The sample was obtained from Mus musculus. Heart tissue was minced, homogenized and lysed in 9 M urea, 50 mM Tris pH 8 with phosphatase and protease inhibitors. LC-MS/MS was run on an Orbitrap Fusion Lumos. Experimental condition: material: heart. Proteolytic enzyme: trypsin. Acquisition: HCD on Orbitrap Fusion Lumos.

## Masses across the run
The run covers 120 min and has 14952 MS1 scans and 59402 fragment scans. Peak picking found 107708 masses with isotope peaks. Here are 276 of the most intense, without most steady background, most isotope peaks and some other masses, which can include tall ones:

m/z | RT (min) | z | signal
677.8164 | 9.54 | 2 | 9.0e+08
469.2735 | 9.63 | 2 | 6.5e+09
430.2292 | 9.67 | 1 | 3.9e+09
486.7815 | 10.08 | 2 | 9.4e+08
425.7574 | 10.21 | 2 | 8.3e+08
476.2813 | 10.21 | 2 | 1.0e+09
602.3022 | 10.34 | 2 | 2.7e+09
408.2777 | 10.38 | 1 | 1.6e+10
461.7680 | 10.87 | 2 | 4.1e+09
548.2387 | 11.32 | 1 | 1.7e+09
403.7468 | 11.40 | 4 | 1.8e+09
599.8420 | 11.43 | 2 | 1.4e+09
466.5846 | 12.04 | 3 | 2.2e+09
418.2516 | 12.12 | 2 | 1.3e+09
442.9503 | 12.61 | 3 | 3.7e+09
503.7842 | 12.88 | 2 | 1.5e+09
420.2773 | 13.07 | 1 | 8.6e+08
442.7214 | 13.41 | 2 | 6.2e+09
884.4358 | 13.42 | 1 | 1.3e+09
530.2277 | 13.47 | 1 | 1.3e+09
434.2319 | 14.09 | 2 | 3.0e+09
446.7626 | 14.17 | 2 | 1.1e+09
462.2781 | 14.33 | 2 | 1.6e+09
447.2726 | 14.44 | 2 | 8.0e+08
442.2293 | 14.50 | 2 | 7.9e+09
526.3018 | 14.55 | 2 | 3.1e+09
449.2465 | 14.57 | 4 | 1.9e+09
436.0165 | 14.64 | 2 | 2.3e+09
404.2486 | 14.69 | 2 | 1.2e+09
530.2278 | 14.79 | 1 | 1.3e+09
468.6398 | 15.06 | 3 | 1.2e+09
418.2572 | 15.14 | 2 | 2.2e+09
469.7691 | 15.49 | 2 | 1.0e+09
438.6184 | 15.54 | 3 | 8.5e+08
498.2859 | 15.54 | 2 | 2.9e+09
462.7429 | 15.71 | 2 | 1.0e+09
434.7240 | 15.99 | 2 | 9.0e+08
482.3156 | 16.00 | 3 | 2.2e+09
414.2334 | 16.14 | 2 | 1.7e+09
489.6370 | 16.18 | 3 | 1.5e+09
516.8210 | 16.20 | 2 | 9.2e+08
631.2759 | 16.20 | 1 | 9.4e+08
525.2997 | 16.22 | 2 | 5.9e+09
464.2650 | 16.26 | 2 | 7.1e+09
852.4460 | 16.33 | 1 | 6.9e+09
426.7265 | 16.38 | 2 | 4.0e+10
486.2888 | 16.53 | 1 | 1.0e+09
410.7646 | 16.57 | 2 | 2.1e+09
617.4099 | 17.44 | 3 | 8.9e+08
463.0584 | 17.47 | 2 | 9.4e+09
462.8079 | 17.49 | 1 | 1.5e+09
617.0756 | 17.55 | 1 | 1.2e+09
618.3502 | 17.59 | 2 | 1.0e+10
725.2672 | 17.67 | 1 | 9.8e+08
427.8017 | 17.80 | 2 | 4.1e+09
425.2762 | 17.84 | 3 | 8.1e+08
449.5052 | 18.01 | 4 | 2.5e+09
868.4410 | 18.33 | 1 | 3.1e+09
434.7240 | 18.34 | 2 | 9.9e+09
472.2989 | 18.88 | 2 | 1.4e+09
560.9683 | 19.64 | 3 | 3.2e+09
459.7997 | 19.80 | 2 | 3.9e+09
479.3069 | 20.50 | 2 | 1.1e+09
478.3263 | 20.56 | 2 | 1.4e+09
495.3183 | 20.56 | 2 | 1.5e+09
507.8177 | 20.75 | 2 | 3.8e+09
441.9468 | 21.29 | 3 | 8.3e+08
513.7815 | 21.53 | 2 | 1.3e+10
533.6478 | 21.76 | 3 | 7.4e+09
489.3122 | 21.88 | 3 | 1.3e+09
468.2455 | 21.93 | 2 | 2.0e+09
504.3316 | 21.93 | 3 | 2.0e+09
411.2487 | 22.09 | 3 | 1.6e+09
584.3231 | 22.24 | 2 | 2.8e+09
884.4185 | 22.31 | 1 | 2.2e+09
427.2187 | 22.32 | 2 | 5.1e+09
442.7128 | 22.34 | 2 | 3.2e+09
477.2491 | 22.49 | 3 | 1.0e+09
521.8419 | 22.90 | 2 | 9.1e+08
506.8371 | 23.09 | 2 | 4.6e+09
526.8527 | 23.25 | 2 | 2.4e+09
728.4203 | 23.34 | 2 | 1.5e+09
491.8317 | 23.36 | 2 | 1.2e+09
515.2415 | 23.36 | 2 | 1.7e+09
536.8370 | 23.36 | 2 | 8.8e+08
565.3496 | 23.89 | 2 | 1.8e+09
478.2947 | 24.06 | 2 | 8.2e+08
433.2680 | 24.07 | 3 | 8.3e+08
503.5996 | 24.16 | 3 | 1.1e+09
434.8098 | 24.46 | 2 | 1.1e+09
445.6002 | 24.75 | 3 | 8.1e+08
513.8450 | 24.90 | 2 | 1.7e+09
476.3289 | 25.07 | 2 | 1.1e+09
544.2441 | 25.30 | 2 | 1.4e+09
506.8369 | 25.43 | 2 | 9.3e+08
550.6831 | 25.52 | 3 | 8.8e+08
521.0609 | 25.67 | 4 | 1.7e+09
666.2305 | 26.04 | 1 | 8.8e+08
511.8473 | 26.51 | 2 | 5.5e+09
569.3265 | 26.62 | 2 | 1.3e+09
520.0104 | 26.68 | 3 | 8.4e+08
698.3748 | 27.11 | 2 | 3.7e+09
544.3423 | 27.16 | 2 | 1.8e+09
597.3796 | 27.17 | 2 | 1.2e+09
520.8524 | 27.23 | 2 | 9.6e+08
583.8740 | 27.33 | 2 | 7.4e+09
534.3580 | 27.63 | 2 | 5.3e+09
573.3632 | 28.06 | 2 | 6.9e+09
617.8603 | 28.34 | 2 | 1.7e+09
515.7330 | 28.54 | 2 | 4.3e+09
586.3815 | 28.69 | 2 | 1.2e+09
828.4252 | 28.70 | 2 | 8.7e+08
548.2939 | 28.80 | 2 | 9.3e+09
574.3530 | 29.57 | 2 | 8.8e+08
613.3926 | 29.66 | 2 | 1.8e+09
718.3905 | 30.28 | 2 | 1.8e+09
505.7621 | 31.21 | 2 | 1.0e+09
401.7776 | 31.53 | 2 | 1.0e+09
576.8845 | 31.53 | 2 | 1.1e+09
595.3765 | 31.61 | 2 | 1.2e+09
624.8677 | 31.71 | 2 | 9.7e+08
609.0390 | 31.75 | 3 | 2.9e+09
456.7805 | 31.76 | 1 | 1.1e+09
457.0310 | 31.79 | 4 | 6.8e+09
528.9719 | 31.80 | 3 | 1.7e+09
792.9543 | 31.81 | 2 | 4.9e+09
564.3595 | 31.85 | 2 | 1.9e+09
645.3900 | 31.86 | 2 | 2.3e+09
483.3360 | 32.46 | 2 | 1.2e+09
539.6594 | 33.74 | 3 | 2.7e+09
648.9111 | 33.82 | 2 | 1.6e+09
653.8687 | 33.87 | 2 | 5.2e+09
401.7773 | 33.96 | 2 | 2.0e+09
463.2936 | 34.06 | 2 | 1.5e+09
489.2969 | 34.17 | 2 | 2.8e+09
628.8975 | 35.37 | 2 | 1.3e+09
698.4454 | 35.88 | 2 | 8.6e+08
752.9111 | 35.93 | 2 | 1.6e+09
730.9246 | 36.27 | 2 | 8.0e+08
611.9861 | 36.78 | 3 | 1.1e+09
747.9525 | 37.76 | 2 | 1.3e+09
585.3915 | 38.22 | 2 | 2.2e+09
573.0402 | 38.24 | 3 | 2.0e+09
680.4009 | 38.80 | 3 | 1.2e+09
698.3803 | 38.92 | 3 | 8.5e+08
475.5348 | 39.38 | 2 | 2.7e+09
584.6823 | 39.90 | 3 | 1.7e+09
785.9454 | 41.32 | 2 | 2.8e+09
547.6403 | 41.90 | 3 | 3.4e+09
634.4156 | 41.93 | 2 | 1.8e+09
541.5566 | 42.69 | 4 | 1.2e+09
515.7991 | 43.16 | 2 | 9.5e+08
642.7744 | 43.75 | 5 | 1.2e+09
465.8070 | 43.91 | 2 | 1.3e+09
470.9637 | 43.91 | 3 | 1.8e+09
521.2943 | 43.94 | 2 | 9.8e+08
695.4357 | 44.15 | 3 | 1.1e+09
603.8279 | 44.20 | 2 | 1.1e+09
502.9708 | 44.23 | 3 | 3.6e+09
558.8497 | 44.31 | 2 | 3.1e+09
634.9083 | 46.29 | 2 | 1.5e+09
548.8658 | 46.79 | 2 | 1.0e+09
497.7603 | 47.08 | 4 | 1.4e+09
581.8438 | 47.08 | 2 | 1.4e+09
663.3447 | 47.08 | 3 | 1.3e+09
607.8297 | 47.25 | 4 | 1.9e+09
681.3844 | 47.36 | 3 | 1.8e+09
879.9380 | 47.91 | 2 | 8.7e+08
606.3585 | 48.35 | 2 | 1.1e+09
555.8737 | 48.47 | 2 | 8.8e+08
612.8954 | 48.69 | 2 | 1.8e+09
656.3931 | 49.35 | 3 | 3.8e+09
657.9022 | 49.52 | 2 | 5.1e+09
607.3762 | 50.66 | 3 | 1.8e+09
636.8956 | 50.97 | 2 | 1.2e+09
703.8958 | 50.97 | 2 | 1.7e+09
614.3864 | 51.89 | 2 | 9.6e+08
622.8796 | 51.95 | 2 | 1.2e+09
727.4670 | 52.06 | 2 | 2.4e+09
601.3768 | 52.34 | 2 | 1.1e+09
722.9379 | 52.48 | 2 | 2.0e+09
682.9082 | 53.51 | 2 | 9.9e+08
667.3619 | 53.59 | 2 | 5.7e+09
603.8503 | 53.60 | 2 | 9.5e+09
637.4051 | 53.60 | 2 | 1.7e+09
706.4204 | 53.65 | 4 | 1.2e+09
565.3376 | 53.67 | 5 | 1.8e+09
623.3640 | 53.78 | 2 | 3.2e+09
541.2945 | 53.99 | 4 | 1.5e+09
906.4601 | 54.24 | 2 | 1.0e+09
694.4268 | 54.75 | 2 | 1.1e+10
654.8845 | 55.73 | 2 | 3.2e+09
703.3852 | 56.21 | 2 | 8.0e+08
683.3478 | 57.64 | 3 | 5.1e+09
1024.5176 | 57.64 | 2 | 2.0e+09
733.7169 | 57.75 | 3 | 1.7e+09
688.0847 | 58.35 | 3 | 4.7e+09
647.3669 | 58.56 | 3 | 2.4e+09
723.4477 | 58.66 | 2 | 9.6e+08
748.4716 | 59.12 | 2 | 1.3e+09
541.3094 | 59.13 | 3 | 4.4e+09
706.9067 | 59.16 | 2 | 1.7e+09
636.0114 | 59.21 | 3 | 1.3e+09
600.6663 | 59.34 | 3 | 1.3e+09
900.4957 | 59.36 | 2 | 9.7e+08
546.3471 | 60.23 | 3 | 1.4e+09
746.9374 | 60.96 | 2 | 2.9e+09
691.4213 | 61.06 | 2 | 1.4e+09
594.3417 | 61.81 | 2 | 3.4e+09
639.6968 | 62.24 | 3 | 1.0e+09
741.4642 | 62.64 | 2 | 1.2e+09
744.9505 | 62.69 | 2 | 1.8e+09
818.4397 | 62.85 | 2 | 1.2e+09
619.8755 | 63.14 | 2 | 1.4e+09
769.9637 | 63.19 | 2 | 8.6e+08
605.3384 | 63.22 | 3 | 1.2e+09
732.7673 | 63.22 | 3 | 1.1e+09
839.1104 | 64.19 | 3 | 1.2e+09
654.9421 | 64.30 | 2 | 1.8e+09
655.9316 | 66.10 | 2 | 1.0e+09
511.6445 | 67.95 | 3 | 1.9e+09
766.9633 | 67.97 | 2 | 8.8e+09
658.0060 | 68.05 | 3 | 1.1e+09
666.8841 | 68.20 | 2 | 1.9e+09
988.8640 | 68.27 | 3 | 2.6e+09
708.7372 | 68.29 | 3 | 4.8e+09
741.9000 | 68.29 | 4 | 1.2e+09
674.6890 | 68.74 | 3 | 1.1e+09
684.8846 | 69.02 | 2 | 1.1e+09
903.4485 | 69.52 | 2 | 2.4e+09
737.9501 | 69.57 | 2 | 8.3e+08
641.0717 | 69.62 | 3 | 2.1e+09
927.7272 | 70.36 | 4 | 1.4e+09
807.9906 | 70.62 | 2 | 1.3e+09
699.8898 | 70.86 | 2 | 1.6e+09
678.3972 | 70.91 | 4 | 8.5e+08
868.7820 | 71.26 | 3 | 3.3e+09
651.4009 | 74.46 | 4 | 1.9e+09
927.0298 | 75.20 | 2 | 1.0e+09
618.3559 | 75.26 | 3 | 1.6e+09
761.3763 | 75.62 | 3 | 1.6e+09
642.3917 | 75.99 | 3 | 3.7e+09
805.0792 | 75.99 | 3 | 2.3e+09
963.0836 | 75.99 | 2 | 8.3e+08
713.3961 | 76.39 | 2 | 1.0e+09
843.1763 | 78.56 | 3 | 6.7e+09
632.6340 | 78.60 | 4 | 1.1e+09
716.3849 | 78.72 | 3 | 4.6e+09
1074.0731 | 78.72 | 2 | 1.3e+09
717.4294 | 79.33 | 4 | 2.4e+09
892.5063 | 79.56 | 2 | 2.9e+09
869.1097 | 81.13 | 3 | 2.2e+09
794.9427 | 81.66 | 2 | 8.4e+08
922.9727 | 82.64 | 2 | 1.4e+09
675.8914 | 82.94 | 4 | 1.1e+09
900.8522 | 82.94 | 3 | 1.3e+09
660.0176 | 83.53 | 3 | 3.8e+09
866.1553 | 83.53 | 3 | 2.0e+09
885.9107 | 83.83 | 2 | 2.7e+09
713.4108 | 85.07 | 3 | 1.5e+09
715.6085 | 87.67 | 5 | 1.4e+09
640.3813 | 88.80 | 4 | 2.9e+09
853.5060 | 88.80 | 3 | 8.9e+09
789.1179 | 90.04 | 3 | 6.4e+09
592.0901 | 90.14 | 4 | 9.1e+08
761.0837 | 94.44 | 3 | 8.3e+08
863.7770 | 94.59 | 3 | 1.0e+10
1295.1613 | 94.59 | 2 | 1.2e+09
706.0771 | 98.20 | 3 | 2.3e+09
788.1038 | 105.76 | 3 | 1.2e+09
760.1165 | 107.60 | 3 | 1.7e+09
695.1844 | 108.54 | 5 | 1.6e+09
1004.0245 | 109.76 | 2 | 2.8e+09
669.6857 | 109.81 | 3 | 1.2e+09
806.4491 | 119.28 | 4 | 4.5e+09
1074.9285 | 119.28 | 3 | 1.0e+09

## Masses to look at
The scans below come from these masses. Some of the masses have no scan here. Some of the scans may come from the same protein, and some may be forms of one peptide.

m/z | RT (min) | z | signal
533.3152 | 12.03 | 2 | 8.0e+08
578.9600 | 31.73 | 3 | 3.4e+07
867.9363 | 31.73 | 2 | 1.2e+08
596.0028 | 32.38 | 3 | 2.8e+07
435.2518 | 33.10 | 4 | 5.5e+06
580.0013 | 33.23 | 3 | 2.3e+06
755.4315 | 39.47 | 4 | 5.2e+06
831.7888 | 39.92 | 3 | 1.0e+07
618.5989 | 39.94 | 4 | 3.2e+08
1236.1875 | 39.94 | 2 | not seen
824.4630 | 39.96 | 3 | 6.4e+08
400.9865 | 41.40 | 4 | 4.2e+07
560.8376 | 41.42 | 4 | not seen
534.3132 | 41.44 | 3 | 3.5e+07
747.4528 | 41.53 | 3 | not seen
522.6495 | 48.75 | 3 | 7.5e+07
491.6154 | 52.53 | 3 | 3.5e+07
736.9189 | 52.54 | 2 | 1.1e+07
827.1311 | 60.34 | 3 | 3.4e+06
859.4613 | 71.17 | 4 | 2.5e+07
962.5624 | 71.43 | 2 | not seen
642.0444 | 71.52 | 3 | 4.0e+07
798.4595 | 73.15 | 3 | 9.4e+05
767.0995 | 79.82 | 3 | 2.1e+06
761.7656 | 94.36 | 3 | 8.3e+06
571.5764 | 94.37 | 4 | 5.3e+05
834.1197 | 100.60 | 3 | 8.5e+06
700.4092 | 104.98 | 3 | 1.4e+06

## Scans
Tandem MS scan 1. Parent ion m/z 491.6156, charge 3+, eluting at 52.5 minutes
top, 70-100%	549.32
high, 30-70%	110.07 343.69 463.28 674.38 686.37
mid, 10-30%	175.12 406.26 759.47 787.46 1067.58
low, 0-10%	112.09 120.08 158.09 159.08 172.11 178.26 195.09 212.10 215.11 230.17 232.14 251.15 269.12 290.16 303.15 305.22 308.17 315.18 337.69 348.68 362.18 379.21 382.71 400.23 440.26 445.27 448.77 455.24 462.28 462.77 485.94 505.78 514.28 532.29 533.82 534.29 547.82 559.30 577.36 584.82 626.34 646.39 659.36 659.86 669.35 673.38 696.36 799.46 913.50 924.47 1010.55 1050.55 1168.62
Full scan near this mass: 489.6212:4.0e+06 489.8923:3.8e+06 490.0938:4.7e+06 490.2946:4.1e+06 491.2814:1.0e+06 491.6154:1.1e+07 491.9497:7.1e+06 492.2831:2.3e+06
Ions assigned: 549.32 [y_5], 674.38 [b_4], 110.07 [immonium H], 686.37 [y_6], 463.28 [b_2], 343.69 [y_6(2+)], 787.46 [b_5], 759.47 [a_5], 406.26 [b_1], 1067.58 [y_10], 175.12 [y_1], 379.21 [y_3], 799.46 [y_7], 362.18 [y_3-NH3], 646.39 [a_4], 120.08 [immonium F], 212.10 [int(PN)], 195.09 [int(HG)], 158.09 [y_1-NH3], 1010.55 [y_9], 913.50 [y_8], 215.11 [y_2-NH3], 232.14 [y_2], 534.29 [y_10(2+)], 462.77 [b_6(2+)], 669.35 [y_6-NH3], 308.17 [int(LHG)], 532.29 [y_5-NH3], 305.22 [tag ion], 269.12 [int(GPN)], 445.27 [b_2-H2O], 485.94 [precursor-NH3(3+)], 505.78 [y_9(2+)], 251.15 [int(LH)], 455.24 [int(HGLF)], 1050.55 [y_10-NH3], 547.82 [b_8(2+)], 112.09 [immonium R-NH3], 400.23 [y_7(2+)]
Assignment: (+304.21)-TGPNLHGLFGR
Estimated probability: 0.99
Source protein: Cytochrome c, somatic (Cycs, P62897)

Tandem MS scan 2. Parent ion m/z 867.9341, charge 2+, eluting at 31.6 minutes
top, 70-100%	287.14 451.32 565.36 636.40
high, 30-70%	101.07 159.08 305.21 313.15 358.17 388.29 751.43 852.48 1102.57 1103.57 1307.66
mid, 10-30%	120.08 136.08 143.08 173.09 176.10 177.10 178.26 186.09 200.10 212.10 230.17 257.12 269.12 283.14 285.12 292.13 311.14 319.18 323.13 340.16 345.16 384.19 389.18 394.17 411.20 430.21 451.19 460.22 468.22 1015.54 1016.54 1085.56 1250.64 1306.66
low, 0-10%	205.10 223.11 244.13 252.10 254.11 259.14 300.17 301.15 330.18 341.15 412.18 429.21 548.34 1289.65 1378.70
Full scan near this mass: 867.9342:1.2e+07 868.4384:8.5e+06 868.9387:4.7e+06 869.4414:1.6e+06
Ions assigned: 636.40 [y_3], 287.14 [b_3], 451.32 [y_1], 565.36 [y_2], 852.48 [y_5], 751.43 [y_4], 101.07 [immonium Q], 305.21 [tag ion], 1103.57 [y_7 iso1], 358.17 [b_4], 1102.57 [y_7], 159.08 [b_2], 1016.54 [y_6 iso1], 120.08 [immonium F], 186.09 [int(GQ)], 1015.54 [y_6], 340.16 [b_4-H2O], 200.10 [int(QA)], 269.12 [b_3-H2O], 257.12 [int(GQA)], 1306.66 [y_9], 468.22 [b_6-H2O], 136.08 [immonium Y], 411.20 [b_5-H2O], 177.10 [int(GF-CO)], 143.08 [int(AA)], 292.13 [int(GFS)], 548.34 [y_2-NH3], 429.21 [b_5], 205.10 [int(GF)], 330.18 [a_4], 259.14 [a_3], 341.15 [b_4-NH3], 412.18 [b_5-NH3]
Assignment: TGQAAGFSYTDANK(+304.21)
Estimated probability: 0.99
Source protein: Cytochrome c, somatic (Cycs, P62897)

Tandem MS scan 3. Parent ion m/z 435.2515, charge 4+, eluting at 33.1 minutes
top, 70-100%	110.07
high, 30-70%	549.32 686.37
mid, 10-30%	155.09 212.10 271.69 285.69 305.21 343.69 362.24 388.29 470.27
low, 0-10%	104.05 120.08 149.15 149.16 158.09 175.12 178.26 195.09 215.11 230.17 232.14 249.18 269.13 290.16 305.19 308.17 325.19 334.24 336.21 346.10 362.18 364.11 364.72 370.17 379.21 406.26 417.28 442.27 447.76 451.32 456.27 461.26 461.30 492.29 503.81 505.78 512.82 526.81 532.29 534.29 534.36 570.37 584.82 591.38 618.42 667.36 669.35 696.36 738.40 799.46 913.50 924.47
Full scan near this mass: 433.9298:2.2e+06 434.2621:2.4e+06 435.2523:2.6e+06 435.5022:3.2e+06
Compared with scan 1, the neutral mass is about 265.15 Da heavier. The peaks in common include scan 1's y_3, y_5, y_6, y_6(2+), y_7, y_8, y_9(2+) and y_10(2+).
Ions assigned: 110.07 [immonium H], 549.32 [y_5], 686.37 [y_6], 305.21 [tag ion], 343.69 [y_6(2+)], 285.69 [b_2(2+)], 470.27 [b_6(2+)], 212.10 [int(PN)], 175.12 [y_1], 362.18 [y_3-NH3], 526.81 [b_7(2+)], 379.21 [y_3], 492.29 [y_4], 120.08 [immonium F], 799.46 [y_7], 913.50 [y_8], 158.09 [y_1-NH3], 364.72 [b_4(2+)], 215.11 [y_2-NH3], 195.09 [int(HG)], 232.14 [y_2], 269.13 [int(GPN)], 325.19 [int(PNL)], 505.78 [y_9(2+)], 570.37 [b_2], 308.17 [int(LHG)], 591.38 [int(K(+304.21)TG)], 370.17 [int(TGPN)], 532.29 [y_5-NH3], 534.36 [int(K(+304.21)T)], 461.26 [b_6-H2O(2+)], 584.82 [y_11(2+)], 336.21 [b_3(2+)], 669.35 [y_6-NH3], 534.29 [y_10(2+)]
Assignment: HK(+304.21)TGPNLHGLFGR
Estimated probability: 0.99
Source protein: Cytochrome c, somatic (Cycs, P62897)

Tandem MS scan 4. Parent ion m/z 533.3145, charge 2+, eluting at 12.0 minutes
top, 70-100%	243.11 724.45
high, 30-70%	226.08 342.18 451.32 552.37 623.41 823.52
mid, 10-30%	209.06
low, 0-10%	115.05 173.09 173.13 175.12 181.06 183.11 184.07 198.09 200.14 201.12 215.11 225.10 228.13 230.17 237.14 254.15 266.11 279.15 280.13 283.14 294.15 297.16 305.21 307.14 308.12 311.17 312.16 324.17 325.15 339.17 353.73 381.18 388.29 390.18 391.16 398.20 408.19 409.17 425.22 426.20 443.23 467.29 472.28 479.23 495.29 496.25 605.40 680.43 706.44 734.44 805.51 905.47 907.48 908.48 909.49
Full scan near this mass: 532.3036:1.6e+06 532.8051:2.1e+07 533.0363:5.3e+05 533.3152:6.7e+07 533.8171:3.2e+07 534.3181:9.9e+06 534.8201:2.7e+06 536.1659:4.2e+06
Ions assigned: 243.11 [b_2], 724.45 [y_4], 552.37 [y_2], 623.41 [y_3], 226.08 [b_2-NH3], 451.32 [y_1], 823.52 [y_5], 342.18 [b_3], 325.15 [b_3-NH3], 706.44 [y_4-H2O], 305.21 [tag ion], 425.22 [b_4-H2O], 215.11 [a_2], 805.51 [y_5-H2O], 605.40 [y_3-H2O], 225.10 [b_2-H2O], 324.17 [b_3-H2O], 426.20 [b_4-NH3], 201.12 [int(VT)], 443.23 [b_4], 183.11 [int(VT-H2O)], 353.73 [y_4-H2O(2+)], 200.14 [int(QV-CO)], 173.09 [int(TA)], 496.25 [b_5-H2O], 467.29 [y_6-H2O(2+)], 228.13 [int(QV)], 173.13 [int(VT-CO)]
Assignment: NQVTATK(+304.21)
Estimated probability: 0.99
Source protein: Dihydrolipoyl dehydrogenase, mitochondrial (Dld, O08749)

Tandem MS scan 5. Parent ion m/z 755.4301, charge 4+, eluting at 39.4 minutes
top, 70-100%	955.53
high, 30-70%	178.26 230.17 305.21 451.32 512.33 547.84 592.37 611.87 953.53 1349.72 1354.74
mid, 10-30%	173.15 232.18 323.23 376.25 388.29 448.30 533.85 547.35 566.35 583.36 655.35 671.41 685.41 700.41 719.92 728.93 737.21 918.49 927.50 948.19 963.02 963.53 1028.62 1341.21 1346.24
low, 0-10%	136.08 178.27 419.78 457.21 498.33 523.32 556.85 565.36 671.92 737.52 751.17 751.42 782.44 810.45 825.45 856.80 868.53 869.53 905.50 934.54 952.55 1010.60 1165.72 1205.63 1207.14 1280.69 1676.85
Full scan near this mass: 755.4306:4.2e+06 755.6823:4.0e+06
Ions assigned: 451.32 [y_1], 547.84 [b_5(2+)], 512.33 [b_4(2+)], 592.37 [y_5(2+)], 611.87 [b_7(2+)], 305.21 [tag ion], 728.93 [b_9(2+)], 566.35 [y_2], 583.36 [b_6(2+)], 918.49 [b_12(2+)], 685.41 [b_8(2+)], 700.41 [y_7(2+)], 963.53 [y_12(2+) iso1], 927.50 [y_11(2+)], 448.30 [b_3(2+)], 963.02 [y_12(2+)], 719.92 [b_9-H2O(2+)], 751.17 [precursor-NH3(4+)], 737.52 [b_1], 419.78 [b_2(2+)], 136.08 [immonium Y], 825.45 [y_9(2+)], 1165.72 [b_6], 810.45 [b_10(2+)], 856.80 [b_16(3+)], 751.42 [precursor-NH3(4+) iso1], 556.85 [y_4(2+)]
Assignment: (+304.21)-K(+304.21)TGQAAGFSYTDANK(+304.21)N(+0.98)K(+304.21)
Estimated probability: 0.90
Not ruled out: (+304.21)-K(+304.21)TGQAAGFSYTDAN(+0.98)K(+304.21)NK(+304.21), probability 0.05
Source protein: Cytochrome c, somatic (Cycs, P62897)

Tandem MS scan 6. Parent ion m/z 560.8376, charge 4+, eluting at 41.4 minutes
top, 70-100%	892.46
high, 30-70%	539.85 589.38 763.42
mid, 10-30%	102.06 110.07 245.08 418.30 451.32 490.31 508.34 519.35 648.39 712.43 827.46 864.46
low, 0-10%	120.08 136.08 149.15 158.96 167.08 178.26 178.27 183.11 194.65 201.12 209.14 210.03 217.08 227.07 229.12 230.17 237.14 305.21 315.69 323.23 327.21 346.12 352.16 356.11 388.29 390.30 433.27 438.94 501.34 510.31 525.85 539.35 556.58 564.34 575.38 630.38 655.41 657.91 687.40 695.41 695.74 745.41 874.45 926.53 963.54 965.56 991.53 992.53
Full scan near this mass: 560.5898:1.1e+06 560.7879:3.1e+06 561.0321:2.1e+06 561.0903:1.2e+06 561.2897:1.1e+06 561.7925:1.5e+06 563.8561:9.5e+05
Ions assigned: 589.38 [b_5(2+)], 539.85 [b_4(2+)], 110.07 [immonium H], 490.31 [b_3(2+)], 712.43 [y_4], 827.46 [y_5], 451.32 [y_1], 508.34 [y_2], 305.21 [tag ion], 438.94 [b_6(3+)], 510.31 [b_8(3+)], 657.91 [b_6(2+)], 120.08 [immonium F], 655.41 [y_3], 433.27 [b_1], 926.53 [y_6], 695.41 [y_4-NH3], 352.16 [int(HVN(+0.98))], 556.58 [precursor-NH3(4+)]
Assignment: (+304.21)-QNK(+304.21)VVHVN(+0.98)GFGK(+304.21)
Estimated probability: 0.99
Source protein: Dihydrolipoyl dehydrogenase, mitochondrial (Dld, O08749)

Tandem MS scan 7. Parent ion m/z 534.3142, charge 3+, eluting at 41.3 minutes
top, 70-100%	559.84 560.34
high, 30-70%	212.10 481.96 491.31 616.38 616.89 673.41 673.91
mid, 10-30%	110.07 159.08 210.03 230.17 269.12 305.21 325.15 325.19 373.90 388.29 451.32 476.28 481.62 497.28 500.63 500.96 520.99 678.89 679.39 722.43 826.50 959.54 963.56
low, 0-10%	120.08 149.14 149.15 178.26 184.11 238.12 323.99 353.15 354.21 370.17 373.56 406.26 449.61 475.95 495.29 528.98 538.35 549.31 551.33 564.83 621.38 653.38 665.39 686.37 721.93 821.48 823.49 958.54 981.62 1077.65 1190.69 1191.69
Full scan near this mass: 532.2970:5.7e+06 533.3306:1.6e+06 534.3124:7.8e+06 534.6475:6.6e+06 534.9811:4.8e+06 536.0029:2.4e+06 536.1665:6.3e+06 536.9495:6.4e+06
Ions assigned: 560.34 [y_7(2+) iso1], 559.84 [y_7(2+)], 491.31 [y_6(2+)], 673.91 [y_9(2+) iso1], 616.89 [y_8(2+) iso1], 616.38 [y_8(2+)], 481.96 [y_10(3+) iso1], 673.41 [y_9(2+)], 481.62 [y_10(3+)], 451.32 [y_1], 305.21 [tag ion], 500.96 [y_11(3+) iso1], 500.63 [y_11(3+)], 110.07 [immonium H], 269.12 [int(GPN)], 325.19 [int(PNL)], 159.08 [b_2], 551.33 [y_7-NH3(2+)], 721.93 [y_10(2+)], 370.17 [b_4], 353.15 [b_4-NH3], 238.12 [b_3-H2O], 406.26 [y_4(2+)], 981.62 [y_6], 120.08 [immonium F]
Assignment: TGPNLHGLFGRK(+304.21)
Estimated probability: 0.99
Source protein: Cytochrome c, somatic (Cycs, P62897)

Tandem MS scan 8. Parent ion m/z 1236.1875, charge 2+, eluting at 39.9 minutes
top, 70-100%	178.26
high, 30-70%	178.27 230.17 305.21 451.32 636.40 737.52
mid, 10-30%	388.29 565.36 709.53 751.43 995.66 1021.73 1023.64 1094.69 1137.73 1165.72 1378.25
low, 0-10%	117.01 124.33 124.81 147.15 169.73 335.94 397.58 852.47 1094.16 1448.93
Compared with scan 2, the neutral mass is about 736.51 Da heavier. Recurring here: scan 2's y_1, y_2, y_3, y_4 and y_5. Shifted by that mass: scan 2's b_3 to 1023.64 (b_4 here), b_4 to 1094.69 (b_5 here), b_5 to 1165.72 (b_6 here).
Ions assigned: 737.52 [b_1], 451.32 [y_1], 305.21 [tag ion], 636.40 [y_3], 1023.64 [b_4], 1094.69 [b_5], 1165.72 [b_6], 751.43 [y_4], 565.36 [y_2], 709.53 [a_1], 995.66 [a_4], 1137.73 [a_6], 852.47 [y_5]
Assignment: (+304.21)-K(+304.21)TGQAAGFSYTDANK(+304.21)
Estimated probability: 0.99
Source protein: Cytochrome c, somatic (Cycs, P62897)

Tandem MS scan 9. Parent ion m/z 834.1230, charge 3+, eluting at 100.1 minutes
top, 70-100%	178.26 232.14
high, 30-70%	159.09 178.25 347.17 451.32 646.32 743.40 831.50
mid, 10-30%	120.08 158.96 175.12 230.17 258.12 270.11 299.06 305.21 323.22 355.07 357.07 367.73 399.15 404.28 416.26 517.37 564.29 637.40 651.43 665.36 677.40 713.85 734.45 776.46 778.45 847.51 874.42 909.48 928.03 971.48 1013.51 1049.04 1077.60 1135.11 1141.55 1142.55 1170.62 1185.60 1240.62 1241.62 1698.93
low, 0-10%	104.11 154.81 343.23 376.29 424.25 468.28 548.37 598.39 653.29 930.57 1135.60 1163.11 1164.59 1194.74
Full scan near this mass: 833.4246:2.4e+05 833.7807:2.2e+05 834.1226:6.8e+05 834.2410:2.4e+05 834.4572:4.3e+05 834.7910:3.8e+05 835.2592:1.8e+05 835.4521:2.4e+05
Ions assigned: 232.14 [y_2], 646.32 [y_6], 347.17 [y_3], 1077.60 [b_17(2+)], 928.03 [b_14(2+)], 404.28 [b_1], 564.29 [y_10(2+)], 971.48 [y_9], 305.21 [tag ion], 677.40 [b_3], 776.46 [b_4], 847.51 [b_5], 1049.04 [y_19(2+)], 1135.11 [b_18(2+)], 517.37 [b_2], 874.42 [y_8], 175.12 [y_1], 376.29 [a_1]
Assignment: (+304.21)-VLC(+57.02)VALGQLDRPLDLADDGR
Estimated probability: 0.99
Source protein: Polyamine deacetylase HDAC10 (Hdac10, Q6P3E7)
Likely also present: (+304.21)-YFQPGDEVWAAVPPWK(+304.21) (3+, m/z 833.45): 451.32 [y_1], 637.40 [y_2], 734.45 [y_3], 743.40 [b_3], 831.50 [y_4], 930.57 [y_5], 1141.55 [b_7], 1240.62 [b_8]

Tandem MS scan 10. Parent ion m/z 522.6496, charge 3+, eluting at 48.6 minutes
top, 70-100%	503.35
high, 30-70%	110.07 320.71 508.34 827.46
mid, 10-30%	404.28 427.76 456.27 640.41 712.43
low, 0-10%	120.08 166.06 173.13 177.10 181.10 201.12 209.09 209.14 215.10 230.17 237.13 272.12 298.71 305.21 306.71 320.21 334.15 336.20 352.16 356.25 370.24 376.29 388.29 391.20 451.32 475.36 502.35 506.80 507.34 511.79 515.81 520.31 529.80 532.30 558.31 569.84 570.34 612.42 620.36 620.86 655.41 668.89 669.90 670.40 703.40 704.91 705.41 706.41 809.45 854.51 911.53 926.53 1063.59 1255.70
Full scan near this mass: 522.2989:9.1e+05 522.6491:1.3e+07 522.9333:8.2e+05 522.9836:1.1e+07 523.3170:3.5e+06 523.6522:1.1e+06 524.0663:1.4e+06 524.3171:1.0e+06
Compared with scan 6, this peptide measures about 674.39 Da lighter. The peaks in common include that scan's y_1, y_2, y_3, y_4, y_5 and y_6. Shifted by that mass, divided by the ion's charge: scan 6's b_6(2+) to 320.71 (b_3(2+) here).
Ions assigned: 503.35 [b_2], 320.71 [b_3(2+)], 110.07 [immonium H], 508.34 [y_2], 827.46 [y_5], 404.28 [b_1], 712.43 [y_4], 427.76 [b_5(2+)], 640.41 [b_3], 456.27 [b_6(2+)], 655.41 [y_3], 451.32 [y_1], 926.53 [y_6], 612.42 [a_3], 305.21 [tag ion], 376.29 [a_1], 370.24 [b_4(2+)], 237.13 [int(VH)], 475.36 [a_2], 209.14 [int(VH-CO)], 120.08 [immonium F], 532.30 [y_7(2+)], 352.16 [int(HVN(+0.98))], 854.51 [b_5], 272.12 [int(VN(+0.98)G)], 215.10 [int(VN(+0.98))], 1063.59 [y_7], 558.31 [b_8(2+)], 336.20 [int(VHV)], 911.53 [b_6], 529.80 [b_7(2+)]
Assignment: (+304.21)-VVHVN(+0.98)GFGK(+304.21)
Estimated probability: 0.99
Source protein: Dihydrolipoyl dehydrogenase, mitochondrial (Dld, O08749)

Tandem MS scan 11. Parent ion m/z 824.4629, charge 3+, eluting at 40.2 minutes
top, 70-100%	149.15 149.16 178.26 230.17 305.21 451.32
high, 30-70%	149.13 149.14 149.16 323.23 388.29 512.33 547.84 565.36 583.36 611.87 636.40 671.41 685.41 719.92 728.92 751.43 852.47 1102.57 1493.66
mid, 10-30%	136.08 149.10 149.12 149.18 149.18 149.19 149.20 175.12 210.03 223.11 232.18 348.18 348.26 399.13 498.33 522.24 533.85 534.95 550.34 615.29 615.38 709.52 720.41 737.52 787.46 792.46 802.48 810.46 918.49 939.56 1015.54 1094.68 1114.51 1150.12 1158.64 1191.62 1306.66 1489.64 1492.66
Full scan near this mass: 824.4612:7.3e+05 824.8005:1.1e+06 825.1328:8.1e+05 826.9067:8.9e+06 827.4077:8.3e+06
The same neutral mass as scan 8, in a different charge state and at about the same time. The peaks in common include that scan's b_1, b_5, y_1, y_2, y_3, y_4 and y_5.
Ions assigned: 451.32 [y_1], 305.21 [tag ion], 512.33 [b_4(2+)], 636.40 [y_3], 611.87 [b_7(2+)], 751.43 [y_4], 547.84 [b_5(2+)], 583.36 [b_6(2+)], 565.36 [y_2], 685.41 [b_8(2+)], 852.47 [y_5], 1102.57 [y_7], 728.92 [b_9(2+)], 719.92 [b_9-H2O(2+)], 1306.66 [y_9], 737.52 [b_1], 918.49 [b_12(2+)], 1015.54 [y_6], 709.52 [a_1], 1094.68 [b_5], 136.08 [immonium Y], 720.41 [b_9-NH3(2+)], 810.46 [b_10(2+)]
Assignment: (+304.21)-K(+304.21)TGQAAGFSYTDANK(+304.21)
Estimated probability: 0.99
Source protein: Cytochrome c, somatic (Cycs, P62897)

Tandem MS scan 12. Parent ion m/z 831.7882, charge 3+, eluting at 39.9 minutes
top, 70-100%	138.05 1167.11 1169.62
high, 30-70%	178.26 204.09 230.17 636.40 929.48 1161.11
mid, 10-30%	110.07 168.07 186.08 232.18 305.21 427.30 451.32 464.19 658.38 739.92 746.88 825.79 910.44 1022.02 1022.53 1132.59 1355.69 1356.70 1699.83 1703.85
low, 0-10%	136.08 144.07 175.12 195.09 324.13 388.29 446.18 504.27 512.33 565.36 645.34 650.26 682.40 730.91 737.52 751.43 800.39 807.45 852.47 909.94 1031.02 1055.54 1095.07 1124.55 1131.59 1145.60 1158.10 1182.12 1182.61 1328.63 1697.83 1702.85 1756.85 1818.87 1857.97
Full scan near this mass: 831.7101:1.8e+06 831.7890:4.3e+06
Ions assigned: nothing assigned
Assignment: not identified

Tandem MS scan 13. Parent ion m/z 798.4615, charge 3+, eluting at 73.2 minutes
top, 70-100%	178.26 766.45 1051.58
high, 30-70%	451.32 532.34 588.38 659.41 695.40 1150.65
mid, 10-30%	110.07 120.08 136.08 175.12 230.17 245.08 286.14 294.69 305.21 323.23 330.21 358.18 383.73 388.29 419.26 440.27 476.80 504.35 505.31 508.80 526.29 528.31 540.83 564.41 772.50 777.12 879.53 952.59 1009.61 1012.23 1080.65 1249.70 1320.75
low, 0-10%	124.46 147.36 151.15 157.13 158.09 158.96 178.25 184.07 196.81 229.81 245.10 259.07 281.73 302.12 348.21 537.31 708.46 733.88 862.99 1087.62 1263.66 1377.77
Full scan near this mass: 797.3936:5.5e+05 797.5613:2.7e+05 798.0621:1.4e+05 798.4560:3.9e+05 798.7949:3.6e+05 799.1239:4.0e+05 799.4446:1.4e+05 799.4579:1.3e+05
Ions assigned: 766.45 [b_4], 1051.58 [b_7], 451.32 [y_1], 588.38 [y_2], 695.40 [b_3], 1150.65 [b_8], 532.34 [b_2], 659.41 [y_3], 879.53 [b_5], 305.21 [tag ion], 772.50 [y_4], 294.69 [y_2(2+)], 419.26 [b_1], 1009.61 [y_7-CH4SO], 110.07 [immonium H], 1080.65 [y_8-CH4SO], 136.08 [immonium Y], 508.80 [y_6(2+)], 1249.70 [b_9], 286.14 [int(IGD)], 777.12 [precursor-CH4SO(3+)], 330.21 [y_3(2+)], 476.80 [y_6-CH4SO(2+)], 1320.75 [b_10], 358.18 [int(PM(+15.99)L)], 952.59 [y_6-CH4SO], 504.35 [a_2], 505.31 [y_7-CH4SO(2+)], 537.31 [y_7(2+)], 1377.77 [b_11], 302.12 [int(GPM(+15.99))], 245.10 [int(PM(+15.99))]
Assignment: (+304.21)-NIYAIGDVVAGPM(+15.99)LAHK(+304.21)
Estimated probability: 0.85
Not ruled out: (+304.21)-NIYAIGDVVAGP(+15.99)MLAHK(+304.21), probability 0.05
Source protein: Dihydrolipoyl dehydrogenase, mitochondrial (Dld, O08749)

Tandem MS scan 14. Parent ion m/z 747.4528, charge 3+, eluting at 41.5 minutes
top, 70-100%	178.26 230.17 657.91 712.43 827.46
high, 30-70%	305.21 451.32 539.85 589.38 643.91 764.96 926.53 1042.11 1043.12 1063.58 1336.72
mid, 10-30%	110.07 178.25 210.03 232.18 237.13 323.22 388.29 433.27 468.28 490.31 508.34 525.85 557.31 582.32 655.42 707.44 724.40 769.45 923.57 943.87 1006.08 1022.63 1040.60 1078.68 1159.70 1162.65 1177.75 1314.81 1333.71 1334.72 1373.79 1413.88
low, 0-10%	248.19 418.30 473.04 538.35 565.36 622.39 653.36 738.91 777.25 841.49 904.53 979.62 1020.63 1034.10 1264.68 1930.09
Same neutral mass as scan 6, at another charge and at about the same time. Shared peaks include scan 6's b_5(2+), b_6(2+), y_1, y_2, y_3, y_4, y_5 and y_6.
Ions assigned: 657.91 [b_6(2+)], 712.43 [y_4], 827.46 [y_5], 589.38 [b_5(2+)], 539.85 [b_4(2+)], 451.32 [y_1], 764.96 [b_8(2+)], 1063.58 [y_7], 305.21 [tag ion], 926.53 [y_6], 508.34 [y_2], 1162.65 [y_8], 1177.75 [b_5], 433.27 [b_1], 490.31 [b_3(2+)], 1314.81 [b_6], 237.13 [int(VH)], 655.42 [y_3], 110.07 [immonium H], 1078.68 [b_4], 707.44 [b_7(2+)], 1413.88 [b_7], 979.62 [b_3]
Assignment: (+304.21)-QNK(+304.21)VVHVN(+0.98)GFGK(+304.21)
Estimated probability: 0.99
Source protein: Dihydrolipoyl dehydrogenase, mitochondrial (Dld, O08749)

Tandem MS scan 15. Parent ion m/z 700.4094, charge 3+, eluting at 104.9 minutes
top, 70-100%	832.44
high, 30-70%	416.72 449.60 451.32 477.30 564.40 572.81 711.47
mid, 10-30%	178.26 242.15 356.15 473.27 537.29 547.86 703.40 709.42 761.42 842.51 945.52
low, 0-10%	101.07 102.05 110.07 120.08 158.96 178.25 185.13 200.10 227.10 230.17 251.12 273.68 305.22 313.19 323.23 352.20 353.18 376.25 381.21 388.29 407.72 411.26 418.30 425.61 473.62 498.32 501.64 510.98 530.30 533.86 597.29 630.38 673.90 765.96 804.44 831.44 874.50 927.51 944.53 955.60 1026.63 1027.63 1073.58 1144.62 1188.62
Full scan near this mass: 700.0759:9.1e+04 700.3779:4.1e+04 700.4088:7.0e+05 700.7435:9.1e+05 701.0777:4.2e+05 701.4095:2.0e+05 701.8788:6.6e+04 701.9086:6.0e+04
Ions assigned: 832.44 [b_5], 451.32 [y_1], 564.40 [y_2], 477.30 [b_2], 711.47 [y_3], 945.52 [b_6], 703.40 [b_4], 842.51 [y_4], 242.15 [int(IQ)], 356.15 [int(PEE)], 200.10 [int(QA)], 313.19 [int(IQA)], 101.07 [immonium Q], 305.22 [tag ion], 1144.62 [b_8], 955.60 [y_5], 1073.58 [b_7], 376.25 [b_1], 120.08 [immonium F], 597.29 [int(PEEIQ)], 804.44 [a_5], 102.05 [immonium E], 927.51 [b_6-H2O], 227.10 [int(PE)], 1027.63 [y_6 iso1], 185.13 [int(AL)], 1026.63 [y_6]
Assignment: (+304.21)-ATPEEIQALMFLK(+304.21)
Estimated probability: 0.99
Source protein: Polyamine deacetylase HDAC10 (Hdac10, Q6P3E7)

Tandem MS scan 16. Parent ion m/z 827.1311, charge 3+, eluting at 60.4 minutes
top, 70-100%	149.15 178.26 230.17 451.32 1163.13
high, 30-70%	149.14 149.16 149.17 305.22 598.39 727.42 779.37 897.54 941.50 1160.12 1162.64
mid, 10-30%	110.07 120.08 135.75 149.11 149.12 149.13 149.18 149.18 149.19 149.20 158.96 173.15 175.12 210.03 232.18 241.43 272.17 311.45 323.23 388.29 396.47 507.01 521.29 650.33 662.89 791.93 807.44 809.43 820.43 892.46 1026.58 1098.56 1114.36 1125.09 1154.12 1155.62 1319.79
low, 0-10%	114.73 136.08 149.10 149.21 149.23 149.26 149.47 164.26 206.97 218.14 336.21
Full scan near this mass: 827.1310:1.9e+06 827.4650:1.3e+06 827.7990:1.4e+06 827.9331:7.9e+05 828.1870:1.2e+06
Ions assigned: 451.32 [y_1], 305.22 [tag ion], 598.39 [y_2], 727.42 [y_3], 779.37 [b_4], 897.54 [y_5], 941.50 [b_11(2+)], 1155.62 [y_7], 1026.58 [y_6], 662.89 [b_6(2+)], 650.33 [b_3], 892.46 [b_5], 521.29 [b_2], 791.93 [b_8(2+)], 120.08 [immonium F], 820.43 [b_9(2+)]
Assignment: (+304.21)-SEEQ(+0.98)LK(+304.21)EEGIEFK(+304.21)
Estimated probability: 0.99
Source protein: Dihydrolipoyl dehydrogenase, mitochondrial (Dld, O08749)

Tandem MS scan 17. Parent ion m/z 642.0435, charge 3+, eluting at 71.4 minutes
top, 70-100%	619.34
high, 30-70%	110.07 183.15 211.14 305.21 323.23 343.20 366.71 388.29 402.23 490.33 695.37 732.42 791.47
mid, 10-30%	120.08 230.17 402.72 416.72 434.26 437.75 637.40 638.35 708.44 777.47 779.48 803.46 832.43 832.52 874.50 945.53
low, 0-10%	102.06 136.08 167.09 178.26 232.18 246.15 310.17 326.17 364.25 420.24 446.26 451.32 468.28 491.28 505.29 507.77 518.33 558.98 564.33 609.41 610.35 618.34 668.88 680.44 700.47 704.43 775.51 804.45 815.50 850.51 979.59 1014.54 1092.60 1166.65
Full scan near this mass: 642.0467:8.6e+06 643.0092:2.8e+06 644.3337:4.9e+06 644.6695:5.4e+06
Ions assigned: 619.34 [b_3], 343.20 [y_3], 791.47 [b_10(2+)], 732.42 [b_4], 305.21 [tag ion], 637.40 [int(FGK(+304.21))], 803.46 [b_5], 945.53 [b_7], 874.50 [b_6], 120.08 [immonium F], 434.26 [b_1], 832.52 [y_5], 708.44 [int(AFGK(+304.21))], 505.29 [b_2], 979.59 [y_6], 246.15 [y_2], 1092.60 [b_8], 700.47 [int(GK(+304.21)PI)], 704.43 [a_4], 326.17 [y_3-NH3], 102.06 [immonium E], 815.50 [y_5-NH3]
Assignment: (+304.21)-EANLAAAFGK(+304.21)PIN
Estimated probability: 0.99
Source protein: Dihydrolipoyl dehydrogenase, mitochondrial (Dld, O08749)

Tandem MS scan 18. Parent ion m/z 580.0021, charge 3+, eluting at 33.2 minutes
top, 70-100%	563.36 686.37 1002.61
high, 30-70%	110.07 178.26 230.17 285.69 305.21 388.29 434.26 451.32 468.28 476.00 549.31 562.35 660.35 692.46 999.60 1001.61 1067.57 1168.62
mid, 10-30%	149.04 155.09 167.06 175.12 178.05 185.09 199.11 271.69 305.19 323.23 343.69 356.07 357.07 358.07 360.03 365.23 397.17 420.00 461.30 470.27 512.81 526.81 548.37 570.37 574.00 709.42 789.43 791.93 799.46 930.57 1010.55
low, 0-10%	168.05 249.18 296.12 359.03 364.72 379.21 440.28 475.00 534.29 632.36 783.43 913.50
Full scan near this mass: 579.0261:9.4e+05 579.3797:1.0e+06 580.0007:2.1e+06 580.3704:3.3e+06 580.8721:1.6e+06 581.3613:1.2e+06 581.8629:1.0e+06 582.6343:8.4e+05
Same neutral mass as scan 3, at another charge and at about the same time. Shared peaks include that scan's y_1, y_3, y_5, y_6, y_6(2+), y_7, y_8 and y_10(2+).
Ions assigned: 686.37 [y_6], 1168.62 [y_11], 110.07 [immonium H], 549.31 [y_5], 305.21 [tag ion], 285.69 [b_2(2+)], 1067.57 [y_10], 1010.55 [y_9], 799.46 [y_7], 574.00 [precursor-H2O(3+)], 175.12 [y_1], 470.27 [b_6(2+)], 570.37 [b_2], 526.81 [b_7(2+)], 343.69 [y_6(2+)], 913.50 [y_8], 534.29 [y_10(2+)], 379.21 [y_3], 364.72 [b_4(2+)]
Assignment: HK(+304.21)TGPNLHGLFGR
Estimated probability: 0.99
Source protein: Cytochrome c, somatic (Cycs, P62897)

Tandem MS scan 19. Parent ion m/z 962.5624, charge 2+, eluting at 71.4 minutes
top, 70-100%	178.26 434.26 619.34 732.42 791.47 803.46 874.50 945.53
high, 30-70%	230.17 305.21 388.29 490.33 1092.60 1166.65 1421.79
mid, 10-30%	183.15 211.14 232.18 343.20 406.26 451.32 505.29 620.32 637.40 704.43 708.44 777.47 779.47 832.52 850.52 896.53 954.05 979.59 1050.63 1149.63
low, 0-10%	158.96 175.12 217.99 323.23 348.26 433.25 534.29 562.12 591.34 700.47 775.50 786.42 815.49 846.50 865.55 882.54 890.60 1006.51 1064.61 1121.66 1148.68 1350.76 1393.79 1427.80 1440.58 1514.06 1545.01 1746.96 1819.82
The same neutral mass as scan 17, at another charge and at about the same time. The peaks in common include that scan's b_5, b_6, b_7, b_8, b_10(2+), y_3, y_5 and y_6.
Ions assigned: 803.46 [b_5], 874.50 [b_6], 619.34 [b_3], 791.47 [b_10(2+)], 945.53 [b_7], 732.42 [b_4], 434.26 [b_1], 305.21 [tag ion], 1092.60 [b_8], 490.33 [int(GK(+304.21))], 505.29 [b_2], 704.43 [a_4], 954.05 [precursor-NH3(2+)], 708.44 [int(AFGK(+304.21))], 343.20 [y_3], 832.52 [y_5], 211.14 [int(PI)], 183.15 [int(PI-CO)], 979.59 [y_6], 1149.63 [b_9], 406.26 [a_1], 896.53 [b_12(2+)], 637.40 [int(FGK(+304.21))], 1050.63 [y_7], 1121.66 [y_8], 775.50 [y_4], 815.49 [y_5-NH3], 700.47 [int(GK(+304.21)PI)], 1064.61 [a_8], 846.50 [a_6], 591.34 [a_3]
Assignment: (+304.21)-EANLAAAFGK(+304.21)PIN
Estimated probability: 0.99
Source protein: Dihydrolipoyl dehydrogenase, mitochondrial (Dld, O08749)

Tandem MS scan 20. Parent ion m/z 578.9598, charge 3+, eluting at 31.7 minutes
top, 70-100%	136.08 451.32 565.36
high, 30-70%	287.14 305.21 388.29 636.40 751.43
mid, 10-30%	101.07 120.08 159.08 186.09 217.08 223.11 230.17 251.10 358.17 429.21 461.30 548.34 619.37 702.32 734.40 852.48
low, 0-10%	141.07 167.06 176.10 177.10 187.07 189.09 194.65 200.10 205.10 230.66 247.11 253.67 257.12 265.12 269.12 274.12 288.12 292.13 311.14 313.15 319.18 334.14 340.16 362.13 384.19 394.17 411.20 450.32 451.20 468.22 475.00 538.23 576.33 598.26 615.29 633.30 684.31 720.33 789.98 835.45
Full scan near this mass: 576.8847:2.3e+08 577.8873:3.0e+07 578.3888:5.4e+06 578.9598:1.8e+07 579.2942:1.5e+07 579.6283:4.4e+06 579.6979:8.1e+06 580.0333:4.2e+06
Same neutral mass as scan 2, in a different charge state and at about the same time. The peaks in common include scan 2's b_3, b_4, b_5, y_1, y_2, y_3, y_4 and y_5.
Ions assigned: 565.36 [y_2], 451.32 [y_1], 136.08 [immonium Y], 636.40 [y_3], 305.21 [tag ion], 751.43 [y_4], 287.14 [b_3], 159.08 [b_2], 548.34 [y_2-NH3], 223.11 [int(SY-CO)], 217.08 [int(TD)], 101.07 [immonium Q], 120.08 [immonium F], 852.48 [y_5], 358.17 [b_4], 186.09 [int(GQ)], 251.10 [int(SY)], 702.32 [b_8-H2O], 734.40 [y_4-NH3], 619.37 [y_3-NH3], 429.21 [b_5], 187.07 [int(DA)], 633.30 [b_7], 200.10 [int(QA)], 720.33 [b_8], 468.22 [b_6-H2O], 340.16 [b_4-H2O], 269.12 [b_3-H2O], 411.20 [b_5-H2O], 274.12 [int(GFS-H2O)], 292.13 [int(GFS)], 615.29 [b_7-H2O], 141.07 [b_2-H2O], 247.11 [int(YT-H2O)], 205.10 [int(GF)], 257.12 [int(GQA)], 265.12 [int(YT)], 835.45 [y_5-NH3], 189.09 [int(TD-CO)], 177.10 [int(GF-CO)], 288.12 [int(TDA)]
Assignment: TGQAAGFSYTDANK(+304.21)
Estimated probability: 0.99
Source protein: Cytochrome c, somatic (Cycs, P62897)

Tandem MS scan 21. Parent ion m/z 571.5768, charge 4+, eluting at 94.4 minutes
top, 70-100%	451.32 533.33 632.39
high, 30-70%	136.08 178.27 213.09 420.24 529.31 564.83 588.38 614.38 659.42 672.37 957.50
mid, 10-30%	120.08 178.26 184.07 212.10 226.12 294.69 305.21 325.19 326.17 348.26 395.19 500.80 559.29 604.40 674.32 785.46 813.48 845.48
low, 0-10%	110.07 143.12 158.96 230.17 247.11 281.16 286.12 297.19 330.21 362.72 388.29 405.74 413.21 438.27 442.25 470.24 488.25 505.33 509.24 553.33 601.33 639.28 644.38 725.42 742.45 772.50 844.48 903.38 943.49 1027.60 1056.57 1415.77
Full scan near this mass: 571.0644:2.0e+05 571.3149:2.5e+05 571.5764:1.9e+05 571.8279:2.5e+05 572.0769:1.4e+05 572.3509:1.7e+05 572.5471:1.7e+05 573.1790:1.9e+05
Compared with scan 13, this peptide measures about 110.08 Da lighter. The peaks in common include scan 13's y_1, y_2, y_2(2+), y_3, y_3(2+) and y_4.
Ions assigned: 451.32 [y_1], 564.83 [y_8(2+)], 136.08 [immonium Y], 588.38 [y_2], 957.50 [b_9], 672.37 [b_6], 529.31 [y_7(2+)], 659.42 [y_3], 325.19 [b_3], 785.46 [b_7], 559.29 [int(PNIYA)], 294.69 [y_2(2+)], 212.10 [int(PN)], 305.21 [tag ion], 226.12 [int(AGP)], 500.80 [y_6(2+)], 330.21 [y_3(2+)], 438.27 [b_4], 772.50 [y_4], 286.12 [int(GPM)], 110.07 [immonium H], 601.33 [b_5], 1056.57 [b_10], 297.19 [a_3], 488.25 [int(PNIY)]
Assignment: IPNIYAIGDVVAGPMLAHK(+304.21)
Estimated probability: 0.99
Source protein: Dihydrolipoyl dehydrogenase, mitochondrial (Dld, O08749)

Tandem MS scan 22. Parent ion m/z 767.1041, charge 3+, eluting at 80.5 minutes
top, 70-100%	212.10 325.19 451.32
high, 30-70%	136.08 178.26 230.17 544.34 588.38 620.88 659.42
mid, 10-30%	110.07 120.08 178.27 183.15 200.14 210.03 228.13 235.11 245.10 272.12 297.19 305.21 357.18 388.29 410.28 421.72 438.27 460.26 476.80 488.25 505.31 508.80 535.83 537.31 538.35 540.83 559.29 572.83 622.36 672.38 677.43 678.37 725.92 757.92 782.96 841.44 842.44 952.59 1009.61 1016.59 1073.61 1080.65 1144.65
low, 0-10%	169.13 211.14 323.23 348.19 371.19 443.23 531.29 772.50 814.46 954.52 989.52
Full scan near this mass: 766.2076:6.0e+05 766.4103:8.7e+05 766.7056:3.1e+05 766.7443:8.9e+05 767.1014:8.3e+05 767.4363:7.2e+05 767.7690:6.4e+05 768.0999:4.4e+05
Against scan 21, this peptide measures about 16.01 Da heavier. Recurring here: that scan's b_3, b_4, b_6, y_1, y_2, y_3 and y_4. Shifted by that mass, divided by the ion's charge: that scan's y_6(2+) to 508.80, y_7(2+) to 537.31, y_8(2+) to 572.83.
Ions assigned: 451.32 [y_1], 325.19 [b_3], 588.38 [y_2], 136.08 [immonium Y], 659.42 [y_3], 305.21 [tag ion], 537.31 [y_7(2+)], 757.92 [y_12(2+)], 572.83 [y_8(2+)], 1009.61 [y_7-CH4SO], 1080.65 [y_8-CH4SO], 410.28 [a_4], 559.29 [int(PNIYA)], 110.07 [immonium H], 1144.65 [y_8], 952.59 [y_6-CH4SO], 540.83 [y_8-CH4SO(2+)], 357.18 [int(AIGD)], 725.92 [y_12-CH4SO(2+)], 183.15 [a_2], 272.12 [int(GDV)], 297.19 [a_3], 1073.61 [y_7], 438.27 [b_4], 228.13 [int(VAG)], 672.38 [b_6], 508.80 [y_6(2+)], 505.31 [y_7-CH4SO(2+)], 622.36 [y_9(2+)], 476.80 [y_6-CH4SO(2+)], 488.25 [int(PNIY)], 1016.59 [y_6], 772.50 [y_4], 371.19 [int(GDVV)], 211.14 [b_2], 348.19 [int(IYA)], 814.46 [y_13(2+)]
Assignment: IPNIYAIGDVVAGPM(+15.99)LAHK(+304.21)
Estimated probability: 0.85
Not ruled out: IPNIYAIGDVVAGP(+15.99)MLAHK(+304.21), probability 0.05
Source protein: Dihydrolipoyl dehydrogenase, mitochondrial (Dld, O08749)

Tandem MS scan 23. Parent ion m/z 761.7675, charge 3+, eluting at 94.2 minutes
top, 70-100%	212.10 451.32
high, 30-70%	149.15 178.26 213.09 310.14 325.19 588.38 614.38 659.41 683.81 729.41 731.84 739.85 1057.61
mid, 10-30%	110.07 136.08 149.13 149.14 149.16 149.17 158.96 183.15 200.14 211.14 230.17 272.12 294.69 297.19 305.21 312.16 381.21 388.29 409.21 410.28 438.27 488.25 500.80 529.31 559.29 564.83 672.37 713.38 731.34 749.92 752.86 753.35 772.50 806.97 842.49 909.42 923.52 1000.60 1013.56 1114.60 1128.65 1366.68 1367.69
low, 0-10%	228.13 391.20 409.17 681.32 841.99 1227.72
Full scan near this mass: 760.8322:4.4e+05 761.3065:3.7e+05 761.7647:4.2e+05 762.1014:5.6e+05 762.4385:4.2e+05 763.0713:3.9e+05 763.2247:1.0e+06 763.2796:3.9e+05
Same neutral mass as scan 21, at another charge and at about the same time. Recurring here: scan 21's y_1, y_2, y_2(2+), y_3, y_4, y_6(2+), y_7(2+) and y_8(2+).
Ions assigned: 451.32 [y_1], 588.38 [y_2], 325.19 [b_3], 659.41 [y_3], 1057.61 [y_7], 1128.65 [y_8], 305.21 [tag ion], 564.83 [y_8(2+)], 1000.60 [y_6], 559.29 [int(PNIYA)], 749.92 [y_12(2+)], 410.28 [a_4], 529.31 [y_7(2+)], 136.08 [immonium Y], 923.52 [y_15(2+)], 294.69 [y_2(2+)], 183.15 [a_2], 500.80 [y_6(2+)], 272.12 [int(GDV)], 488.25 [int(PNIY)], 772.50 [y_4], 438.27 [b_4], 672.37 [b_6], 297.19 [a_3], 110.07 [immonium H], 211.14 [b_2], 391.20 [int(NIY)], 1227.72 [y_9], 841.99 [y_14(2+)], 228.13 [int(VAG)]
Assignment: IPNIYAIGDVVAGPMLAHK(+304.21)
Estimated probability: 0.99
Source protein: Dihydrolipoyl dehydrogenase, mitochondrial (Dld, O08749)

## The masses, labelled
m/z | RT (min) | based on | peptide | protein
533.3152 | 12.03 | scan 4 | NQVTATK(+304.21) | Dld
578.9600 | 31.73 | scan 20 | TGQAAGFSYTDANK(+304.21) | Cycs
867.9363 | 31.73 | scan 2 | TGQAAGFSYTDANK(+304.21) | Cycs
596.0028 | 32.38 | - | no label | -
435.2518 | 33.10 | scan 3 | HK(+304.21)TGPNLHGLFGR | Cycs
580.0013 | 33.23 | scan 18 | HK(+304.21)TGPNLHGLFGR | Cycs
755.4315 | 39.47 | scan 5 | (+304.21)-K(+304.21)TGQAAGFSYTDANK(+304.21)N(+0.98)K(+304.21) (site uncertain) | Cycs
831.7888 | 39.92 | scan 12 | no label | -
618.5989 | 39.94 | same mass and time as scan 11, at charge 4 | (+304.21)-K(+304.21)TGQAAGFSYTDANK(+304.21) | Cycs
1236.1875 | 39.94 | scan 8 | (+304.21)-K(+304.21)TGQAAGFSYTDANK(+304.21) | Cycs
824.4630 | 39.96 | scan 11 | (+304.21)-K(+304.21)TGQAAGFSYTDANK(+304.21) | Cycs
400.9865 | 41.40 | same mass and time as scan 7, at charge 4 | TGPNLHGLFGRK(+304.21) | Cycs
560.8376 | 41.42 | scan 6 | (+304.21)-QNK(+304.21)VVHVN(+0.98)GFGK(+304.21) | Dld
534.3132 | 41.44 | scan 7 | TGPNLHGLFGRK(+304.21) | Cycs
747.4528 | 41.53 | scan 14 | (+304.21)-QNK(+304.21)VVHVN(+0.98)GFGK(+304.21) | Dld
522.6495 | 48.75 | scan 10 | (+304.21)-VVHVN(+0.98)GFGK(+304.21) | Dld
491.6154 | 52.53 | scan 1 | (+304.21)-TGPNLHGLFGR | Cycs
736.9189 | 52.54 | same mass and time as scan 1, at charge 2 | (+304.21)-TGPNLHGLFGR | Cycs
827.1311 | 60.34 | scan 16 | (+304.21)-SEEQ(+0.98)LK(+304.21)EEGIEFK(+304.21) | Dld
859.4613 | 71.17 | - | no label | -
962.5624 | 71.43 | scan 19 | (+304.21)-EANLAAAFGK(+304.21)PIN | Dld
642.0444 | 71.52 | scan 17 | (+304.21)-EANLAAAFGK(+304.21)PIN | Dld
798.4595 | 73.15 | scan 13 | (+304.21)-NIYAIGDVVAGPM(+15.99)LAHK(+304.21) (site uncertain) | Dld
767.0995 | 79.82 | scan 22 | IPNIYAIGDVVAGPM(+15.99)LAHK(+304.21) (site uncertain) | Dld
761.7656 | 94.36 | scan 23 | IPNIYAIGDVVAGPMLAHK(+304.21) | Dld
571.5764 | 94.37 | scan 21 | IPNIYAIGDVVAGPMLAHK(+304.21) | Dld
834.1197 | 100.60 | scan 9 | (+304.21)-VLC(+57.02)VALGQLDRPLDLADDGR | Hdac10
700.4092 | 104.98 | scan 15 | (+304.21)-ATPEEIQALMFLK(+304.21) | Hdac10

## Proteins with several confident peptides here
- Scans 1, 2, 3, 5, 7, 8, 11, 18 and 20: 6 peptides of Cytochrome c, somatic (Cycs, P62897). These scans cover residues 27-56 of its 105 residues.
- Scans 4, 6, 10, 13, 14, 16, 17, 19, 21, 22 and 23: 7 peptides of Dihydrolipoyl dehydrogenase, mitochondrial (Dld, O08749). These scans cover residues 144-155, 160-166, 347-365, 405-417 and 496-508 of its 509 residues.
- Scans 9 and 15: 2 peptides of Polyamine deacetylase HDAC10 (Hdac10, Q6P3E7). These scans cover residues 504-523 and 637-649 of its 666 residues.